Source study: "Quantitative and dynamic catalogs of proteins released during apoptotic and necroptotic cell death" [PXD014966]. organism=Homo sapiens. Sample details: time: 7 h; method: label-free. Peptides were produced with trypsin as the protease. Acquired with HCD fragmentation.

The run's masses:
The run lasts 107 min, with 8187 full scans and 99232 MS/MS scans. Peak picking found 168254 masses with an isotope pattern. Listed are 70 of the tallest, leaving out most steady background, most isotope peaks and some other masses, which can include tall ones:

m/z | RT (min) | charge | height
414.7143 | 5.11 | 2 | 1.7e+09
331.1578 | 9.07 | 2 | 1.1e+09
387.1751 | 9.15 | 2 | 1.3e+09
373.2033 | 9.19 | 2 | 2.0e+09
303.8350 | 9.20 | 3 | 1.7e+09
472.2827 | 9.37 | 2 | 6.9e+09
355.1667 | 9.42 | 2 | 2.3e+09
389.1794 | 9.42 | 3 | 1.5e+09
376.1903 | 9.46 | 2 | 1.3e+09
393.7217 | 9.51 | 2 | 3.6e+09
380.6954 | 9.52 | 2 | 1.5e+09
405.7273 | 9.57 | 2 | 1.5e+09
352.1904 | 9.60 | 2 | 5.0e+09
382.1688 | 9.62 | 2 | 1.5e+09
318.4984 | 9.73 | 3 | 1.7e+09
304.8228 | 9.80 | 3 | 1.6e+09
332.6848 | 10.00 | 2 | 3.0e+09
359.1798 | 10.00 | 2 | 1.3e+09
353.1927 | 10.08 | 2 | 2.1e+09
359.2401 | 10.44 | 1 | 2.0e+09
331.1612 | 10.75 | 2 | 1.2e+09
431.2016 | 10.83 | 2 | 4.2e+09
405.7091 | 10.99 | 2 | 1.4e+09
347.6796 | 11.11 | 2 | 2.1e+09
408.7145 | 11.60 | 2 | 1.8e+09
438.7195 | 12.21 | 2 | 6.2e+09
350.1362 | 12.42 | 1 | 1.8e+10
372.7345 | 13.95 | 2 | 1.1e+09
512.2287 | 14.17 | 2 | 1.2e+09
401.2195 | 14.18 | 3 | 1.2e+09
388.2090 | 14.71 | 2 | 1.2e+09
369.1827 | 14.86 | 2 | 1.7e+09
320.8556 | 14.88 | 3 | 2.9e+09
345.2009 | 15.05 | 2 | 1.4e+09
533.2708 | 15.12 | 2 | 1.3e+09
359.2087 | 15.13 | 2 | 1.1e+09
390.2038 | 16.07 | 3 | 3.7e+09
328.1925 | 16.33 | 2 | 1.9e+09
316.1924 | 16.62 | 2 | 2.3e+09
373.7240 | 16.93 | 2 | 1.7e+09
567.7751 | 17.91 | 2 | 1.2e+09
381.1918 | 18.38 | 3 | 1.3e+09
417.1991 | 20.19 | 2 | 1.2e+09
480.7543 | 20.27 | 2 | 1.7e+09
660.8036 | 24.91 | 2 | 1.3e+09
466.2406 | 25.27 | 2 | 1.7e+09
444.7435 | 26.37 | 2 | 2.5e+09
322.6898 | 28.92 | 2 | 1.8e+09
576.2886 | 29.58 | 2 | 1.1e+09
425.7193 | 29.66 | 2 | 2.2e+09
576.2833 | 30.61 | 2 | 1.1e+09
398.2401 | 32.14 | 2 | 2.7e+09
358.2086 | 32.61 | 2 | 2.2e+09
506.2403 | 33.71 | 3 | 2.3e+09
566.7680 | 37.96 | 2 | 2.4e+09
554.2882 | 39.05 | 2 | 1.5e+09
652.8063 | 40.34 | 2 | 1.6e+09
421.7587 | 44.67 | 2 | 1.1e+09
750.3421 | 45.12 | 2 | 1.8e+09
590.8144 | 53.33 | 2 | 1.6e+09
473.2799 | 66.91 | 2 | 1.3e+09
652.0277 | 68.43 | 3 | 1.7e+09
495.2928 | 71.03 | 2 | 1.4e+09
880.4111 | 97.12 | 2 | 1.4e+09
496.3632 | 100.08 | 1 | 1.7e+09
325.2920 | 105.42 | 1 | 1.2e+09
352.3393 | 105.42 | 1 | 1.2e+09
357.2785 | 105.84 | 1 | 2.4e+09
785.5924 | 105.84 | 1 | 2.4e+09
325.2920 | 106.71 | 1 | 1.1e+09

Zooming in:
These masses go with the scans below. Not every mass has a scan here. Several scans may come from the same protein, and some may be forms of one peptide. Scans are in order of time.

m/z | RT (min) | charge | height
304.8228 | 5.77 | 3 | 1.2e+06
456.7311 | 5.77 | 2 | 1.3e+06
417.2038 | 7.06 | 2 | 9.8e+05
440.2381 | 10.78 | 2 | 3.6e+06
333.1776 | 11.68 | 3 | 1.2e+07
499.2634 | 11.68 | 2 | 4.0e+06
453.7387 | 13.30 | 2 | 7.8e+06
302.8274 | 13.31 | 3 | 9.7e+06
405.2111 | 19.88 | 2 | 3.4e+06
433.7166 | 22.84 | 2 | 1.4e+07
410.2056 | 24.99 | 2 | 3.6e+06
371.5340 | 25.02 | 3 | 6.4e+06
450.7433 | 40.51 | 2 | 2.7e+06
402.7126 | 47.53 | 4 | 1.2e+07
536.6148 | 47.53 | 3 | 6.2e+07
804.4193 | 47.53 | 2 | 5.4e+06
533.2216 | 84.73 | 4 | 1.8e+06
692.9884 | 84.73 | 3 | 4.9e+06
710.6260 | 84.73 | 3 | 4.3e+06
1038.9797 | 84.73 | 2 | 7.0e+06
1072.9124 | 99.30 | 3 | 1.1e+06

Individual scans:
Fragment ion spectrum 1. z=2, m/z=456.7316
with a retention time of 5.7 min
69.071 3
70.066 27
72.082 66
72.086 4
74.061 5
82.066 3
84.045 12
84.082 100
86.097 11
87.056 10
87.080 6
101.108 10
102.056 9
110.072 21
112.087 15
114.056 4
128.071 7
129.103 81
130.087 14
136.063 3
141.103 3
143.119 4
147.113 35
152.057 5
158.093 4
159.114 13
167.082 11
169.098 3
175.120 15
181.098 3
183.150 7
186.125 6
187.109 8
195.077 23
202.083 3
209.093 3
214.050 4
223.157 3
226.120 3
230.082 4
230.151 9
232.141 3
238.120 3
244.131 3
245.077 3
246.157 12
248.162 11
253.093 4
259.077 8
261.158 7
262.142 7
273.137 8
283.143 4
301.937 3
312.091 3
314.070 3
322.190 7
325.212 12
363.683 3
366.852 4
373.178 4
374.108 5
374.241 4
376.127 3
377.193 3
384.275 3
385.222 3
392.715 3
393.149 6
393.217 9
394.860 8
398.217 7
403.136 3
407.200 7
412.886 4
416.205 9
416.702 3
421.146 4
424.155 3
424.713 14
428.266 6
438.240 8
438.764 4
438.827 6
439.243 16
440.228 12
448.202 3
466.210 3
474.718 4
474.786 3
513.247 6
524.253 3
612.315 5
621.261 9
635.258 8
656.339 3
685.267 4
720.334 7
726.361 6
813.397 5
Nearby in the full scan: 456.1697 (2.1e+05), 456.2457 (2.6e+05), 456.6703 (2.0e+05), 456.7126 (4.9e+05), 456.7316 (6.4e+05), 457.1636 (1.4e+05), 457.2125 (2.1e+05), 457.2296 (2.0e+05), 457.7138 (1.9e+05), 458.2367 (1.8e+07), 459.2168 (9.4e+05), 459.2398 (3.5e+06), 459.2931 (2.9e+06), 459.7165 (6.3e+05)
Marked peaks: 147.113 y1; 261.158 y2; 398.217 y3; 513.247 y4; 612.315 y5; 726.361 y6; 363.683 y6²⁺; 813.397 y7; 407.200 y7²⁺; 187.109 b2; 129.103 y1-H2O; 130.087 y1-NH3; 244.131 y2-NH3; 169.098 b2-H2O; 283.143 b3-H2O; 159.114 a2; 466.210 int(NVDH); 72.082 imm V; 84.082 imm K-NH3; 87.056 imm N; 101.108 imm K; 110.072 imm H
Peptide call: VSNVDHNK (99%)

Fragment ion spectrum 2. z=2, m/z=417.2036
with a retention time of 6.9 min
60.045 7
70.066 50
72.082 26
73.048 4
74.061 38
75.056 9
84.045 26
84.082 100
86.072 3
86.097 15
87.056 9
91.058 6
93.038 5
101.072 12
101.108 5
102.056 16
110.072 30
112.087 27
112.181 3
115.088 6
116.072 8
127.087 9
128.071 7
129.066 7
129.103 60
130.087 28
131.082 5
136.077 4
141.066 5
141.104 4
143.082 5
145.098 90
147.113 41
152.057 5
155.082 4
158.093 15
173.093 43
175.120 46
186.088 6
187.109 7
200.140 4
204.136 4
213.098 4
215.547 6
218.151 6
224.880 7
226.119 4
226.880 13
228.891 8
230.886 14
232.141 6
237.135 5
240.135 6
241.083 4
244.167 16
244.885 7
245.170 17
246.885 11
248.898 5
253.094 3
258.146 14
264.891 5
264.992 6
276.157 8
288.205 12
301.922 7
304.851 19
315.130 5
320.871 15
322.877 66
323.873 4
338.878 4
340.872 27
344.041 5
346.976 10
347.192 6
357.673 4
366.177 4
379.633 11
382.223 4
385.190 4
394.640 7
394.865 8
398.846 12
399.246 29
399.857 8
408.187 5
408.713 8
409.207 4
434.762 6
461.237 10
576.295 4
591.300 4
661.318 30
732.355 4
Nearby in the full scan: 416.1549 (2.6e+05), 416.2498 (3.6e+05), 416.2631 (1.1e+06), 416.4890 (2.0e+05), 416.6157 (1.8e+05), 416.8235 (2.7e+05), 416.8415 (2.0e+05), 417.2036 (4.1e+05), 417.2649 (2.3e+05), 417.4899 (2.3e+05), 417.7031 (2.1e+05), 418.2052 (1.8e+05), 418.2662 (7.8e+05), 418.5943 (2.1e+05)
Marked peaks: 147.113 y1; 276.157 y2; 347.192 y3; 461.237 y4; 661.318 y6; 732.355 y7; 173.093 b2; 129.103 y1-H2O; 130.087 y1-NH3; 258.146 y2-H2O; 357.673 y7-H2O²⁺; 155.082 b2-H2O; 226.119 b3-H2O; 74.061 a1; 145.098 a2; 315.130 int(AEN); 84.045 imm E-H2O; 84.082 imm K-NH3; 87.056 imm N; 101.108 imm K; 102.056 imm E
Peptide call: TAAENAEK (99%)

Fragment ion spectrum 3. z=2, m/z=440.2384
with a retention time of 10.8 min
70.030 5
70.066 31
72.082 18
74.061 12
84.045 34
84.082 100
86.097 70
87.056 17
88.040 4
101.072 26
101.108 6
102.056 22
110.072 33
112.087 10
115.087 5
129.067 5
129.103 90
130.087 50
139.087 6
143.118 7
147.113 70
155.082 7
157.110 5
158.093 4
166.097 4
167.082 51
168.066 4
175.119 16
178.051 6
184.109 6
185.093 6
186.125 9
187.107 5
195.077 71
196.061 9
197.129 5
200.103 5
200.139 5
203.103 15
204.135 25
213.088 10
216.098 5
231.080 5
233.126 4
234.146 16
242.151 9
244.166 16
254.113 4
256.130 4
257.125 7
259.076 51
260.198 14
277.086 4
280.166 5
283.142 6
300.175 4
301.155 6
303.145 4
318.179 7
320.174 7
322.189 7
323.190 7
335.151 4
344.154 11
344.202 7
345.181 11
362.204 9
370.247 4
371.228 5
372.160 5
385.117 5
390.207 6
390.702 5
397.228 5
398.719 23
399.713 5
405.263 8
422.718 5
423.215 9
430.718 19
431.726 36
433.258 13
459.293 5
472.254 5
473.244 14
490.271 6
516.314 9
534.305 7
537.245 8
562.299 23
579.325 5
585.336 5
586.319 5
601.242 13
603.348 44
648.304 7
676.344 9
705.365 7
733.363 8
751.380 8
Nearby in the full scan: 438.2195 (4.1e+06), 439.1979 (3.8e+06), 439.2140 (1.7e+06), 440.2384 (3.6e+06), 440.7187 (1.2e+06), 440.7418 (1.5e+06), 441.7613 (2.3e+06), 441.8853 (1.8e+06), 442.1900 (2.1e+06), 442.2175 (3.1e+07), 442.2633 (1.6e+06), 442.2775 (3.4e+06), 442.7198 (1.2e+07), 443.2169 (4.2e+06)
Marked peaks: 147.113 y1; 204.135 y2; 318.179 y3; 320.174 b2; 433.258 b3; 562.299 b4; 676.344 b5; 733.363 b6; 129.103 y1-H2O; 130.087 y1-NH3; 186.125 y2-H2O; 187.107 y2-NH3; 301.155 y3-NH3; 705.365 y6-H2O; 303.145 b2-NH3; 405.263 a3; 534.305 a4; 431.726 parent-NH3²⁺; 84.045 imm E-H2O; 84.082 imm K-NH3; 86.097 imm L/I; 87.056 imm N; 101.108 imm K; 102.056 imm E; 112.087 imm R-NH3
Peptide call: RYLENGK (99%)

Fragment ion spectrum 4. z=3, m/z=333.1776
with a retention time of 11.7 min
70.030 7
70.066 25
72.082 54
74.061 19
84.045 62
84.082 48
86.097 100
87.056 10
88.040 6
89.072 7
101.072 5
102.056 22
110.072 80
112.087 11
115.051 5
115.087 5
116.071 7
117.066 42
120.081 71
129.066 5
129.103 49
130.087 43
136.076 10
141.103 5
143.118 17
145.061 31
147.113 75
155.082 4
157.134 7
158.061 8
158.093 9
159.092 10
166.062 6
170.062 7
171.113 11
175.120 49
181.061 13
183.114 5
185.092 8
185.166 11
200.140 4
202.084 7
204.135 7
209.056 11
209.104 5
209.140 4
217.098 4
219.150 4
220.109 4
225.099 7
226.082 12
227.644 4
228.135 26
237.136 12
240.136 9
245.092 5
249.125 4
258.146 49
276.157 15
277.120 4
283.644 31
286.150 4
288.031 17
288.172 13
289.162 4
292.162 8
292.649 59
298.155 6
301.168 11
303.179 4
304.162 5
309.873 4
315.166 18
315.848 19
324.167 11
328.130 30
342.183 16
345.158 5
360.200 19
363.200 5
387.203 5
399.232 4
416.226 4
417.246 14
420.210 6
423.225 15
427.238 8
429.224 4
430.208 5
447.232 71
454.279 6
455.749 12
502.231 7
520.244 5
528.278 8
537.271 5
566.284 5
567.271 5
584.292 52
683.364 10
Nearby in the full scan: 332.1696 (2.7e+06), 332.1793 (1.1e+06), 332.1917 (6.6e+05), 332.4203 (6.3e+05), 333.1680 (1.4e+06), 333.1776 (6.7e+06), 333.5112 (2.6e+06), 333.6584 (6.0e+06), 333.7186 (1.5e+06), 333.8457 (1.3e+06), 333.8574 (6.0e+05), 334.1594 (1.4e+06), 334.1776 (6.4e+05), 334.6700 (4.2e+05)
Marked peaks: 175.120 y1; 303.179 y3; 360.200 y4; 447.232 y5; 584.292 y6; 292.649 y6²⁺; 683.364 y7; 342.183 y7²⁺; 427.238 y9²⁺; 455.749 y10²⁺; 145.061 b2; 202.084 b3; 315.166 b4; 158.093 y1-NH3; 286.150 y3-NH3; 429.224 y5-H2O; 430.208 y5-NH3; 566.284 y6-H2O; 567.271 y6-NH3; 283.644 y6-H2O²⁺; 117.066 a2; 87.056 int(GG-CO); 101.072 int(GA-CO); 115.051 int(GG); 129.066 int(GA); 143.118 int(GL-CO); 171.113 int(GL); 209.140 int(VH-CO); 225.099 int(HS); 228.135 int(GGL); 237.136 int(VH); 324.167 int(VHS); 72.082 imm V; 86.097 imm L/I; 110.072 imm H; 112.087 imm R-NH3
Peptide call: SGGLVHSGGAR (90%); alternatively SNLNEHRK (5%)
More than one peptide fits the precursor and some of the fragments.

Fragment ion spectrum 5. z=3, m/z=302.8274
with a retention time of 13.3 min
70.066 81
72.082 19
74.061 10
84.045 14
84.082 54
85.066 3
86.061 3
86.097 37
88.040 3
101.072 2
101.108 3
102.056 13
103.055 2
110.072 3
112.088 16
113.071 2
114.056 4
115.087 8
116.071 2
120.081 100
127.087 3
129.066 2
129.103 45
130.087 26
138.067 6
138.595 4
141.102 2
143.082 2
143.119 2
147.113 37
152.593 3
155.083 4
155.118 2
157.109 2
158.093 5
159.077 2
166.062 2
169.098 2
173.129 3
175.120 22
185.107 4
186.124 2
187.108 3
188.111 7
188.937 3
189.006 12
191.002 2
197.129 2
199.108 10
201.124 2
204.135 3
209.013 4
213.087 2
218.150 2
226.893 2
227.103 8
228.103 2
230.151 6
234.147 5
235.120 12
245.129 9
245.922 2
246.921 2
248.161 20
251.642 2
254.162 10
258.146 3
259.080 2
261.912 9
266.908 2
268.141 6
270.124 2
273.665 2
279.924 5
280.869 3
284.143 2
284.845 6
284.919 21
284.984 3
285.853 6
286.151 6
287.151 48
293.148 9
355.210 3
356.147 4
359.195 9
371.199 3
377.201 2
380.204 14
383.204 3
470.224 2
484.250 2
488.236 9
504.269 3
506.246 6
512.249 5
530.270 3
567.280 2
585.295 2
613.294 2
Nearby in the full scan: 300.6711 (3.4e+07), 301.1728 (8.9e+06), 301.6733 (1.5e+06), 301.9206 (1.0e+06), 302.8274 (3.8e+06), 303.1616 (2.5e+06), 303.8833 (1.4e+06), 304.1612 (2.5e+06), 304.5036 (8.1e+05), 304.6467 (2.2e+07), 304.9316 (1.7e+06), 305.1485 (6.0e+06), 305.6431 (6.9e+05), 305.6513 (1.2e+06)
Marked peaks: 147.113 y1; 74.061 y1²⁺; 248.161 y2; 377.201 y3; 506.246 y4; 380.204 y6²⁺; 152.593 b2²⁺; 530.270 b4; 129.103 y1-H2O; 130.087 y1-NH3; 230.151 y2-H2O; 116.071 y2-NH3²⁺; 359.195 y3-H2O; 488.236 y4-H2O; 585.295 y5-H2O; 293.148 y5-H2O²⁺; 371.199 y6-H2O²⁺; 287.151 b2-NH3; 199.108 int(PE-CO); 227.103 int(PE); 254.162 int(RP); 356.147 int(PEE); 383.204 int(RPE); 512.249 int(RPEE); 70.066 imm P; 84.045 imm E-H2O; 84.082 imm K-NH3; 101.108 imm K; 102.056 imm E; 112.088 imm R-NH3; 120.081 imm F
Peptide call: FRPEETK (99%)

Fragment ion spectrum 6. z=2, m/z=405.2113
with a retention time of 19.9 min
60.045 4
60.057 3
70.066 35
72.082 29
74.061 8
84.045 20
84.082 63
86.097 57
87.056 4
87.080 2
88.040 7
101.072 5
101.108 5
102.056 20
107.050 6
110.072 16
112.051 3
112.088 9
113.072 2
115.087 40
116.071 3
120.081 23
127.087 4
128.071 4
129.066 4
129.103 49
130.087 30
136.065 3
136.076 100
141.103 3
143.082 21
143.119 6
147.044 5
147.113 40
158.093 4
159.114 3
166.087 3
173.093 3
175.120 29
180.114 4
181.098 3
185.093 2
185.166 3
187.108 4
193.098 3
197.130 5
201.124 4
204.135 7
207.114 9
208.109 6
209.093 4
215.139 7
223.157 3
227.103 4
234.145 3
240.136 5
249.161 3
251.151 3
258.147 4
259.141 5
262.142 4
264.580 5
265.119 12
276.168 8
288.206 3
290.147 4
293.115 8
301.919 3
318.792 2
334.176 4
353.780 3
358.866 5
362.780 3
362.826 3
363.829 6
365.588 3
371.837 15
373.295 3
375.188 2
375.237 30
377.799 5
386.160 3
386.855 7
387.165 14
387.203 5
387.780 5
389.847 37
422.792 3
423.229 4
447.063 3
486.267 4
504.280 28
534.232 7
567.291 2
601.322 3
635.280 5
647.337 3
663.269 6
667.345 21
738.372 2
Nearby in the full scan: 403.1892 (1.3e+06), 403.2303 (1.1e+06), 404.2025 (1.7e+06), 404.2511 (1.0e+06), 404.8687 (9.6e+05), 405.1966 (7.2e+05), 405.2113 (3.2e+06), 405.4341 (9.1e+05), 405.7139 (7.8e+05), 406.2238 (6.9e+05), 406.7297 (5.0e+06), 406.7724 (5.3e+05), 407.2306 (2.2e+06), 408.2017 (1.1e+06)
Marked peaks: 175.120 y1; 276.168 y2; 375.237 y3; 504.280 y4; 667.345 y5; 334.176 y5²⁺; 143.082 b2; 158.093 y1-NH3; 259.141 y2-NH3; 486.267 y4-H2O; 115.087 a2; 72.082 imm V; 74.061 imm T; 84.045 imm E-H2O; 102.056 imm E; 112.088 imm R-NH3; 136.076 imm Y
Peptide call: AAYEVTR (99%)

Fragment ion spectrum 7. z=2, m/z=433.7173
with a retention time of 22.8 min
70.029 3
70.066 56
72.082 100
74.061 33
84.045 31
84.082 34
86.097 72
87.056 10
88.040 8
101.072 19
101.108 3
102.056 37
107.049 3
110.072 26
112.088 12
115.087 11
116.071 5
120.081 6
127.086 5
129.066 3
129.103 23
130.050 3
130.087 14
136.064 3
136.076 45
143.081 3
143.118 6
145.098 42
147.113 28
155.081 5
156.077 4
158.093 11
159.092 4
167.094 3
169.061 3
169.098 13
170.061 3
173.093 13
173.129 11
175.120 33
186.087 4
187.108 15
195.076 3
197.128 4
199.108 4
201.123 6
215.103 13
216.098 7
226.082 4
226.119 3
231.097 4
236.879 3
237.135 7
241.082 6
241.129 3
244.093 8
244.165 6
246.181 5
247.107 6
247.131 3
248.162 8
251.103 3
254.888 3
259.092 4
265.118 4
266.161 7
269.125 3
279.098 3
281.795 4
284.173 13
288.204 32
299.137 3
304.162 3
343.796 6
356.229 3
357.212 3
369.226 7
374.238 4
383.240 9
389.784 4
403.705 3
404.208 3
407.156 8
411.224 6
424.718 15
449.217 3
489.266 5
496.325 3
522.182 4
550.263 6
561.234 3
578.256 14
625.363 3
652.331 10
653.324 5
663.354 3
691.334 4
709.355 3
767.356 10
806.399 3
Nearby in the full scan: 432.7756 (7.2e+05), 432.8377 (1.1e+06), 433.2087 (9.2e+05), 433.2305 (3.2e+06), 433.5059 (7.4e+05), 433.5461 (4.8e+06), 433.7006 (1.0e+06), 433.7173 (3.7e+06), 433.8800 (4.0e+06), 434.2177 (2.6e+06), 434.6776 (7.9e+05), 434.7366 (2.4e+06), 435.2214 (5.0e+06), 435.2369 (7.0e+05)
Marked peaks: 147.113 y1; 246.181 y2; 374.238 y3; 489.266 y4; 652.331 y5; 767.356 y6; 215.103 b2; 129.103 y1-H2O; 130.087 y1-NH3; 356.229 y3-H2O; 357.212 y3-NH3; 187.108 a2; 407.156 int(YDQ); 522.182 int(DYDQ); 72.082 imm V; 84.045 imm Q-NH3; 84.082 imm K-NH3; 88.040 imm D; 101.072 imm Q; 101.108 imm K; 136.076 imm Y
Peptide call: VDYDQVK (99%)

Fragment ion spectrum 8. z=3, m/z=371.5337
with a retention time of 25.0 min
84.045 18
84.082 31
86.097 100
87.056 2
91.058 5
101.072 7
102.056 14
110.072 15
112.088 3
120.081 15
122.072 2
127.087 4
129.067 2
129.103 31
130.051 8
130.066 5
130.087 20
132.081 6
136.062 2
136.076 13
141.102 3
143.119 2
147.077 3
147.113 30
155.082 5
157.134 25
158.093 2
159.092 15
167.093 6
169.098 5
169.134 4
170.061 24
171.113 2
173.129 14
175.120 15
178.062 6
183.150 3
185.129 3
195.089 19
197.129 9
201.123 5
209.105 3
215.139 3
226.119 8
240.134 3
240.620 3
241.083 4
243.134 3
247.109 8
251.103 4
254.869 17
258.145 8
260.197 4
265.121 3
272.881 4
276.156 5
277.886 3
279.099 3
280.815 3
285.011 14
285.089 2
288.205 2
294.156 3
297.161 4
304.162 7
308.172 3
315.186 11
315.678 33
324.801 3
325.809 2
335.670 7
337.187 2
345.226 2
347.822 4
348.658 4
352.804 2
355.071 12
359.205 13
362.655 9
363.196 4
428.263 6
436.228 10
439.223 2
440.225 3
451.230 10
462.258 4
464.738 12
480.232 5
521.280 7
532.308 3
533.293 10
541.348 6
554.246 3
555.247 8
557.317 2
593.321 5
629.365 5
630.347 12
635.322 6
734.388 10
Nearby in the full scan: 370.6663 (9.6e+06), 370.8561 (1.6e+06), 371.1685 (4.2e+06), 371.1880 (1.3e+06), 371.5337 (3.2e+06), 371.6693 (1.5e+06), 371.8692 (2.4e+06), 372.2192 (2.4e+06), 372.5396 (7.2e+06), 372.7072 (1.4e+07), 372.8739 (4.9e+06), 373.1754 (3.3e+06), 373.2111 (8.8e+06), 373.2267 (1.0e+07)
Marked peaks: 147.113 y1; 260.197 y2; 521.280 y4; 635.322 y5; 734.388 y6; 436.228 y7²⁺; 464.738 y8²⁺; 185.129 b2; 129.103 y1-H2O; 130.087 y1-NH3; 157.134 a2; 294.156 int(GHV); 308.172 int(LGH); 84.082 imm K-NH3; 86.097 imm L/I; 87.056 imm N; 110.072 imm H
Peptide call: ALGHVNC(cam)TIK (95%)

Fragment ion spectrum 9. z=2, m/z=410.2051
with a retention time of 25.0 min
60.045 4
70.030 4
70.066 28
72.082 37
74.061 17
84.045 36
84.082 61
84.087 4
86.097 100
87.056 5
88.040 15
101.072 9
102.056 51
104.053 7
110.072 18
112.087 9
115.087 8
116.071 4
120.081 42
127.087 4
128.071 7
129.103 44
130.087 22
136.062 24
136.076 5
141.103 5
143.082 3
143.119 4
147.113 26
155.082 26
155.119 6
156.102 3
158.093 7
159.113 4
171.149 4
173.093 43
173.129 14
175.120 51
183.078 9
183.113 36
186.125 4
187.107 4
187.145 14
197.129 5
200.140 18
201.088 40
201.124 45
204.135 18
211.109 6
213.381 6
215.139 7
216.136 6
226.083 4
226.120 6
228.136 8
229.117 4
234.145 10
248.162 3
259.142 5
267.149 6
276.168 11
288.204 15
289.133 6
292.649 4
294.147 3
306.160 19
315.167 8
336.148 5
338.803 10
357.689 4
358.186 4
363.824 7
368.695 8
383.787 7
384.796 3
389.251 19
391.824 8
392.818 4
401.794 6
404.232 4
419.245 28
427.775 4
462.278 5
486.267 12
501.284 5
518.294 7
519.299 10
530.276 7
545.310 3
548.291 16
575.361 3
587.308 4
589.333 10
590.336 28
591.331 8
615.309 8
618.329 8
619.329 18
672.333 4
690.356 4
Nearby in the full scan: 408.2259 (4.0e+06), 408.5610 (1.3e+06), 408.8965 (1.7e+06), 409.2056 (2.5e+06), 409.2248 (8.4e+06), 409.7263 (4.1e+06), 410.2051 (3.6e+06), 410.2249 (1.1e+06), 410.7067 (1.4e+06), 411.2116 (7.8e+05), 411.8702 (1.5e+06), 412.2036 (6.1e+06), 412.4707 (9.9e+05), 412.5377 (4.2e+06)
Marked peaks: 175.120 y1; 306.160 y2; 419.245 y3; 548.291 y4; 619.329 y5; 690.356 y6; 201.088 b2; 158.093 y1-NH3; 289.133 y2-NH3; 530.276 y4-H2O; 183.078 b2-H2O; 102.056 a1; 173.093 a2; 84.045 imm E-H2O; 86.097 imm L/I; 104.053 imm M; 112.087 imm R-NH3
Peptide call: EAAEIMR (99%)

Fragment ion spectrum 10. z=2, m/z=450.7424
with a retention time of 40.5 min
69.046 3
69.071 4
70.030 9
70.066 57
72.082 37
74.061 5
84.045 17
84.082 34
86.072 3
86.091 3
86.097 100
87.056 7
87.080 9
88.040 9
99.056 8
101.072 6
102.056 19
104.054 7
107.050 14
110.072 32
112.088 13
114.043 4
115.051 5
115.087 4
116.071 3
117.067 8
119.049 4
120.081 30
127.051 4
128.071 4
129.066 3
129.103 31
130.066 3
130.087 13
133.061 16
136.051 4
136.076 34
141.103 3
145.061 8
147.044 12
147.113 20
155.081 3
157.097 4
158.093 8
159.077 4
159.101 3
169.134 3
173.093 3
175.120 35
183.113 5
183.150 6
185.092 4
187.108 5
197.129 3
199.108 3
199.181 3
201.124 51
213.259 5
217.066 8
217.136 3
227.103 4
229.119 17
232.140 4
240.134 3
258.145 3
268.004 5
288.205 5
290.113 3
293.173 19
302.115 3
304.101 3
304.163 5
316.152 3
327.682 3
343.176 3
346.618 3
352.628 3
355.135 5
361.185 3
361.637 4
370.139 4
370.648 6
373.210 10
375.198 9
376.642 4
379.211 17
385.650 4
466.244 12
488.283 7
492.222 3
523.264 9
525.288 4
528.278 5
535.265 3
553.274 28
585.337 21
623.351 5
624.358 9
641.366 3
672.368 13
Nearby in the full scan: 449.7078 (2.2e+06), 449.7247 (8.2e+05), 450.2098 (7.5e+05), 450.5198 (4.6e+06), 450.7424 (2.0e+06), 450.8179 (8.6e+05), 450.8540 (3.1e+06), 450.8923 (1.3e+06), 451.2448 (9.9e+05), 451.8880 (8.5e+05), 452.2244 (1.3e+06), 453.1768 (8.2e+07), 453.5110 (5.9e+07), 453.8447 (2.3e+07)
Marked peaks: 175.120 y1; 304.163 y2; 375.198 y3; 488.283 y4; 585.337 y5; 293.173 y5²⁺; 672.368 y6; 229.119 b2; 316.152 b3; 158.093 y1-NH3; 327.682 y6-H2O²⁺; 88.040 a1; 201.124 a2; 70.066 imm P; 84.045 imm E-H2O; 86.097 imm L/I; 102.056 imm E; 112.088 imm R-NH3
Peptide call: DLSPIAER (99%)

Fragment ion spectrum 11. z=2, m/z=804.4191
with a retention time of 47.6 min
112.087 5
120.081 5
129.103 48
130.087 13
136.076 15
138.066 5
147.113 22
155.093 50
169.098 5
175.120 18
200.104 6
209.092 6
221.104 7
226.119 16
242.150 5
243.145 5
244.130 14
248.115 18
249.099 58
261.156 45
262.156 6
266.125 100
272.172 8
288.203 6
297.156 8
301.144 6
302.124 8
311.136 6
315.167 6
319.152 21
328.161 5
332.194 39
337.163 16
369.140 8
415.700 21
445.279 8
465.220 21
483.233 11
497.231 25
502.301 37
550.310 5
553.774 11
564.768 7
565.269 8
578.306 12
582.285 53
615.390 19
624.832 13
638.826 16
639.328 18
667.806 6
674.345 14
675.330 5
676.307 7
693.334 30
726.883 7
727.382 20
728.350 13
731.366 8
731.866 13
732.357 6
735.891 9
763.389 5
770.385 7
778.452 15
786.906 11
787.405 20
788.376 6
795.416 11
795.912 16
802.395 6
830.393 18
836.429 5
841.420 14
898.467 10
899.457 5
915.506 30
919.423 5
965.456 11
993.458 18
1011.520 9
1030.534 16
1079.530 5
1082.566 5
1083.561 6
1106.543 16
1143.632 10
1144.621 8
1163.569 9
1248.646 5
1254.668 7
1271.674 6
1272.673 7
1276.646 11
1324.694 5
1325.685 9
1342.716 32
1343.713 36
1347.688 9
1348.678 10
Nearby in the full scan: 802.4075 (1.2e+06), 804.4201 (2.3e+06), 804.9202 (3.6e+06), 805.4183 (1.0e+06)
Marked peaks: 147.113 y1; 261.156 y2; 332.194 y3; 445.279 y4; 502.301 y5; 615.390 y6; 778.452 y7; 915.506 y8; 1030.534 y9; 1271.674 y11; 1342.716 y12; 735.891 y13²⁺; 266.125 b2; 337.163 b3; 465.220 b4; 578.306 b5; 693.334 b6; 830.393 b7; 415.700 b7²⁺; 993.458 b8; 497.231 b8²⁺; 1106.543 b9; 553.774 b9²⁺; 1163.569 b10; 582.285 b10²⁺; 1276.646 b11; 638.826 b11²⁺; 1347.688 b12; 674.345 b12²⁺; 731.366 b13²⁺; 129.103 y1-H2O; 130.087 y1-NH3; 243.145 y2-H2O; 244.130 y2-NH3; 315.167 y3-NH3; 1324.694 y12-H2O; 1325.685 y12-NH3; 726.883 y13-H2O²⁺; 727.382 y13-NH3²⁺; 248.115 b2-H2O; 249.099 b2-NH3; 319.152 b3-H2O; 675.330 b6-H2O; 676.307 b6-NH3; 550.310 a5; 802.395 a7; 965.456 a8; 1248.646 a11; 795.416 parent-H2O²⁺; 795.912 parent-NH3²⁺; 200.104 int(QA); 242.150 int(QI); 328.161 int(QAQ); 136.076 imm Y; 639.328 b11²⁺ 13C; 731.866 b13²⁺ 13C; 1272.673 y11 13C; 1343.713 y12 13C
Peptide call: HQAQIDHYLGLANK (99%)

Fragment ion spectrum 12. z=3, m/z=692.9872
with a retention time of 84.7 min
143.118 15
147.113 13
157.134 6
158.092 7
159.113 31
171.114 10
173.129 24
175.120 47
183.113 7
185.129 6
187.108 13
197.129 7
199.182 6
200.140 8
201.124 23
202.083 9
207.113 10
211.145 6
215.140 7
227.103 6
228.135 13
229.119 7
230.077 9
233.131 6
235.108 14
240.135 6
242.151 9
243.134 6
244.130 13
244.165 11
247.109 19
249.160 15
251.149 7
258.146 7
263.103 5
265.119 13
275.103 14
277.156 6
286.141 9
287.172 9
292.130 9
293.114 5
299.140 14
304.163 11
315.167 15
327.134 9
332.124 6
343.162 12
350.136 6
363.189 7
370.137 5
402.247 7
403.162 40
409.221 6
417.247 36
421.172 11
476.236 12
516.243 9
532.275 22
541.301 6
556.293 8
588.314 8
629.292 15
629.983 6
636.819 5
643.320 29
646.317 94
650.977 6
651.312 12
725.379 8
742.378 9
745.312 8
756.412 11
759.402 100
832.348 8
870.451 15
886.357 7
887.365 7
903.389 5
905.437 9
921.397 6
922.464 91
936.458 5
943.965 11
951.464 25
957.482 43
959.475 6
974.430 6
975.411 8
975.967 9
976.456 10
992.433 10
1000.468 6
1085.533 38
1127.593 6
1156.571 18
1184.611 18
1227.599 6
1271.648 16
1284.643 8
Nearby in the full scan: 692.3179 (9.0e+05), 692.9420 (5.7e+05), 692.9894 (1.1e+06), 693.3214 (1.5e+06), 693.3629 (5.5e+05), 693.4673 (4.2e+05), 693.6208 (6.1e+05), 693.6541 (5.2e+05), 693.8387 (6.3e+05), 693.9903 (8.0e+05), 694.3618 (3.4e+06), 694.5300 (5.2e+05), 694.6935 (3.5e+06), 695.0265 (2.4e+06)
Marked peaks: 175.120 y1; 304.163 y2; 417.247 y3; 532.275 y4; 646.317 y5; 759.402 y6; 922.464 y7; 1085.533 y8; 1156.571 y9; 1227.599 y10; 293.114 b2; 421.172 b3; 921.397 b8; 992.433 b9; 158.092 y1-NH3; 629.292 y5-NH3; 742.378 y6-NH3; 905.437 y7-NH3; 275.103 b2-H2O; 403.162 b3-H2O; 516.243 b4-H2O; 745.312 b6-H2O; 832.348 b7-H2O; 903.389 b8-H2O; 974.430 b9-H2O; 975.411 b9-NH3; 265.119 a2; 200.140 int(LN-CO); 201.124 int(DL-CO); 202.083 int(ND-CO); 207.113 int(AY-CO); 215.140 int(LE-CO); 228.135 int(LN); 229.119 int(DL); 230.077 int(ND); 235.108 int(AY); 242.151 int(QL); 243.134 int(LE); 249.160 int(YL-CO); 277.156 int(YL); 292.130 int(YQ); 299.140 int(YY-CO); 327.134 int(YY); 343.162 int(LND)
Peptide call: EYQLNDSAAYYLNDLER (99%)

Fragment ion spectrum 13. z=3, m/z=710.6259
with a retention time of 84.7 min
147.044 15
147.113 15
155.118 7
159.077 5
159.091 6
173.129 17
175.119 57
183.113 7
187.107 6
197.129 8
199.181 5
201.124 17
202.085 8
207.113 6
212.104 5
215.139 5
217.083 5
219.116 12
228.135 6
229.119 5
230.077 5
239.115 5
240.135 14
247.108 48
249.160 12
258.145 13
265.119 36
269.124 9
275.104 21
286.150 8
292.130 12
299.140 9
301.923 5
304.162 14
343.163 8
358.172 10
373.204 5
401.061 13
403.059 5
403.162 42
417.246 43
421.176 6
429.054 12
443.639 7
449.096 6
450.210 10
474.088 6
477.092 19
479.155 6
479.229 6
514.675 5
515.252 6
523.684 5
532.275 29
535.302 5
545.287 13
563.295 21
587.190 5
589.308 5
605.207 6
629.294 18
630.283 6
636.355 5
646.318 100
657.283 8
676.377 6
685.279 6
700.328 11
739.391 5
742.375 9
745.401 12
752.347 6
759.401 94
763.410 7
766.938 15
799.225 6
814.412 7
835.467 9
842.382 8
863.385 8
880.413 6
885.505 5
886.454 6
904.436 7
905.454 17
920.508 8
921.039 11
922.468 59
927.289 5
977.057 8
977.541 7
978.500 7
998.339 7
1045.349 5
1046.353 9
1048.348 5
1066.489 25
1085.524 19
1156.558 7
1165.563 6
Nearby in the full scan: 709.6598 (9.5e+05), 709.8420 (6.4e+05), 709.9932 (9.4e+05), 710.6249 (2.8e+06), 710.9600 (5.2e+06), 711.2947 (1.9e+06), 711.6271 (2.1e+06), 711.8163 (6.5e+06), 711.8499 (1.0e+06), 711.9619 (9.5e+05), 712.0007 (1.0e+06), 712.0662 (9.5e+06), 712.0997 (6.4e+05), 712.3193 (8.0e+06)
Relative to scan 12, the neutral mass is about 52.92 Da heavier. Shared peaks include that scan's y2, y3, y4, y5, y6, y7, y8 and y9. Shifted by that mass: scan 12's b9 to 1045.349.
Marked peaks: 175.119 y1; 304.162 y2; 417.246 y3; 532.275 y4; 646.318 y5; 759.401 y6; 922.468 y7; 1085.524 y8; 1156.558 y9; 421.176 b3; 1045.349 b9; 286.150 y2-H2O; 515.252 y4-NH3; 629.294 y5-NH3; 742.375 y6-NH3; 275.104 b2-H2O; 403.162 b3-H2O; 630.283 b5-H2O; 265.119 a2; 159.077 int(SA); 201.124 int(DL-CO); 228.135 int(LN); 229.119 int(DL); 230.077 int(ND); 292.130 int(YQ); 343.163 int(LND)
Peptide call: EYQLNDSAAYYLNDLER, carrying an iron(III) ion in place of three protons (+52.911 Da) at an undetermined site (90%)

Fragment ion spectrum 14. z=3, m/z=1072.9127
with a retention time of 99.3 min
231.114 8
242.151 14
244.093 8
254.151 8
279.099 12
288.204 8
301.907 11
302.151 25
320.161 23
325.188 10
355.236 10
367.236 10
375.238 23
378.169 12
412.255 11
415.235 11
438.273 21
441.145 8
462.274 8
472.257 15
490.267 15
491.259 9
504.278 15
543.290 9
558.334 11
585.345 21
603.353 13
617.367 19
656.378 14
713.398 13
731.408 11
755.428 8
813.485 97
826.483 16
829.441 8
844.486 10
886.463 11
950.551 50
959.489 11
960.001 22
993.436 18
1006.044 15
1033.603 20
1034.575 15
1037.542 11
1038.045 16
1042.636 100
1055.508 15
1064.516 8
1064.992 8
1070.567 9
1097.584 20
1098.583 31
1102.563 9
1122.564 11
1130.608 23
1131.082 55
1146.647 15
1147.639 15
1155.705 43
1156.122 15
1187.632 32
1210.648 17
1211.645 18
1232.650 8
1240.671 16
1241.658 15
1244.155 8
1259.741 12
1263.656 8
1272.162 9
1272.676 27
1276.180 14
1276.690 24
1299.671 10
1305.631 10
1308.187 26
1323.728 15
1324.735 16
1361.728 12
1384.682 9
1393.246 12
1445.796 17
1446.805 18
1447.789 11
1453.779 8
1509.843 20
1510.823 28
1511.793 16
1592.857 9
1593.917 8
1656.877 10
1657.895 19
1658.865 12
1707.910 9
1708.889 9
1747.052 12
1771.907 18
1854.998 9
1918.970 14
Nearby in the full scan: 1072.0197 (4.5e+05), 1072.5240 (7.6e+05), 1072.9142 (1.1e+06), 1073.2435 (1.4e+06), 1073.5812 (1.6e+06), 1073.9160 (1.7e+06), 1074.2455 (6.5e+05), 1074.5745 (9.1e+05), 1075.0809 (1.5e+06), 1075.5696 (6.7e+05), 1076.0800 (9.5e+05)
Marked peaks: 288.204 y2; 375.238 y3; 504.278 y4; 617.367 y5; 813.485 y7; 950.551 y8; 1097.584 y9; 1210.648 y10; 1323.728 y11; 1656.877 y14; 959.489 y16²⁺; 1037.542 y18²⁺; 1272.162 y23²⁺; 320.161 b3; 490.267 b5; 603.353 b6; 731.408 b8; 844.486 b9; 1446.805 b15; 1707.910 b17; 1259.741 y11-CH4SO; 1263.656 y23-NH3²⁺; 302.151 b3-H2O; 415.235 b4-H2O; 472.257 b5-H2O; 585.345 b6-H2O; 656.378 b7-H2O; 713.398 b8-H2O; 826.483 b9-H2O; 462.274 a5; 242.151 int(GLA); 244.093 int(GEG); 355.236 int(LGLA); 1038.045 y18²⁺ 13C; 1211.645 y10 13C; 1324.735 y11 13C
Peptide call: AFTLGLAGLLGEGVFNFGELLM(ox)HPVLESLR (99%)

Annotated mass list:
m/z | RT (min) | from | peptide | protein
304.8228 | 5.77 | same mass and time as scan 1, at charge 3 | VSNVDHNK | MRPL2
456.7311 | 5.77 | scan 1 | VSNVDHNK | MRPL2
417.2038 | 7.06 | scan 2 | TAAENAEK | LRRFIP2
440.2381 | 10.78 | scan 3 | RYLENGK | HLA-A (or a close relative)
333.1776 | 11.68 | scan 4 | SGGLVHSGGAR | PRAM1
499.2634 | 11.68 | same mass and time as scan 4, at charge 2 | SGGLVHSGGAR | PRAM1
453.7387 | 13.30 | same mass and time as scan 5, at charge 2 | FRPEETK | MRPL2
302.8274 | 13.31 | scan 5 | FRPEETK | MRPL2
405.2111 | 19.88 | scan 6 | AAYEVTR | STXBP2
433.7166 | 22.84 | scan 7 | VDYDQVK | MAPKAPK3
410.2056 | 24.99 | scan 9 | EAAEIMR | MAPKAPK3
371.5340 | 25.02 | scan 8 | ALGHVNC(cam)TIK | RTN4
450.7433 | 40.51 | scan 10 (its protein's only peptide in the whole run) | DLSPIAER | KCNAB1 (rests on one peptide)
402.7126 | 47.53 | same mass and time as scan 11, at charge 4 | HQAQIDHYLGLANK | RTN4
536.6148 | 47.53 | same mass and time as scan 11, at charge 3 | HQAQIDHYLGLANK | RTN4
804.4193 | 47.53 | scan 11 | HQAQIDHYLGLANK | RTN4
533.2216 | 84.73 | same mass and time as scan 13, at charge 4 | EYQLNDSAAYYLNDLER + an iron(III) ion in place of three protons (+52.911 Da) (site open) | GNAI2
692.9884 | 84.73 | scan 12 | EYQLNDSAAYYLNDLER | GNAI2
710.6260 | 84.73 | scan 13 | EYQLNDSAAYYLNDLER, carrying an iron(III) ion in place of three protons (+52.911 Da) at an undetermined site | GNAI2
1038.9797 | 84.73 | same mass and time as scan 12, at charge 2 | EYQLNDSAAYYLNDLER | GNAI2
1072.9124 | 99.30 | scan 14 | AFTLGLAGLLGEGVFNFGELLM(ox)HPVLESLR | PSMD13

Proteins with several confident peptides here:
- Scans 1 and 5: 2 peptides of Large ribosomal subunit protein uL2m (MRPL2, Q5T653). These scans cover residues 112-118 and 247-254 of its 305 residues.
- Scans 7 and 9: 2 peptides of MAP kinase-activated protein kinase 3 (MAPKAPK3, Q16644). These scans cover residues 142-148 and 344-350 of its 382 residues.
- Scans 8 and 11: 2 peptides of Reticulon-4 (RTN4, Q9NQC3). These scans cover residues 1095-1104 and 1158-1171 of its 1192 residues.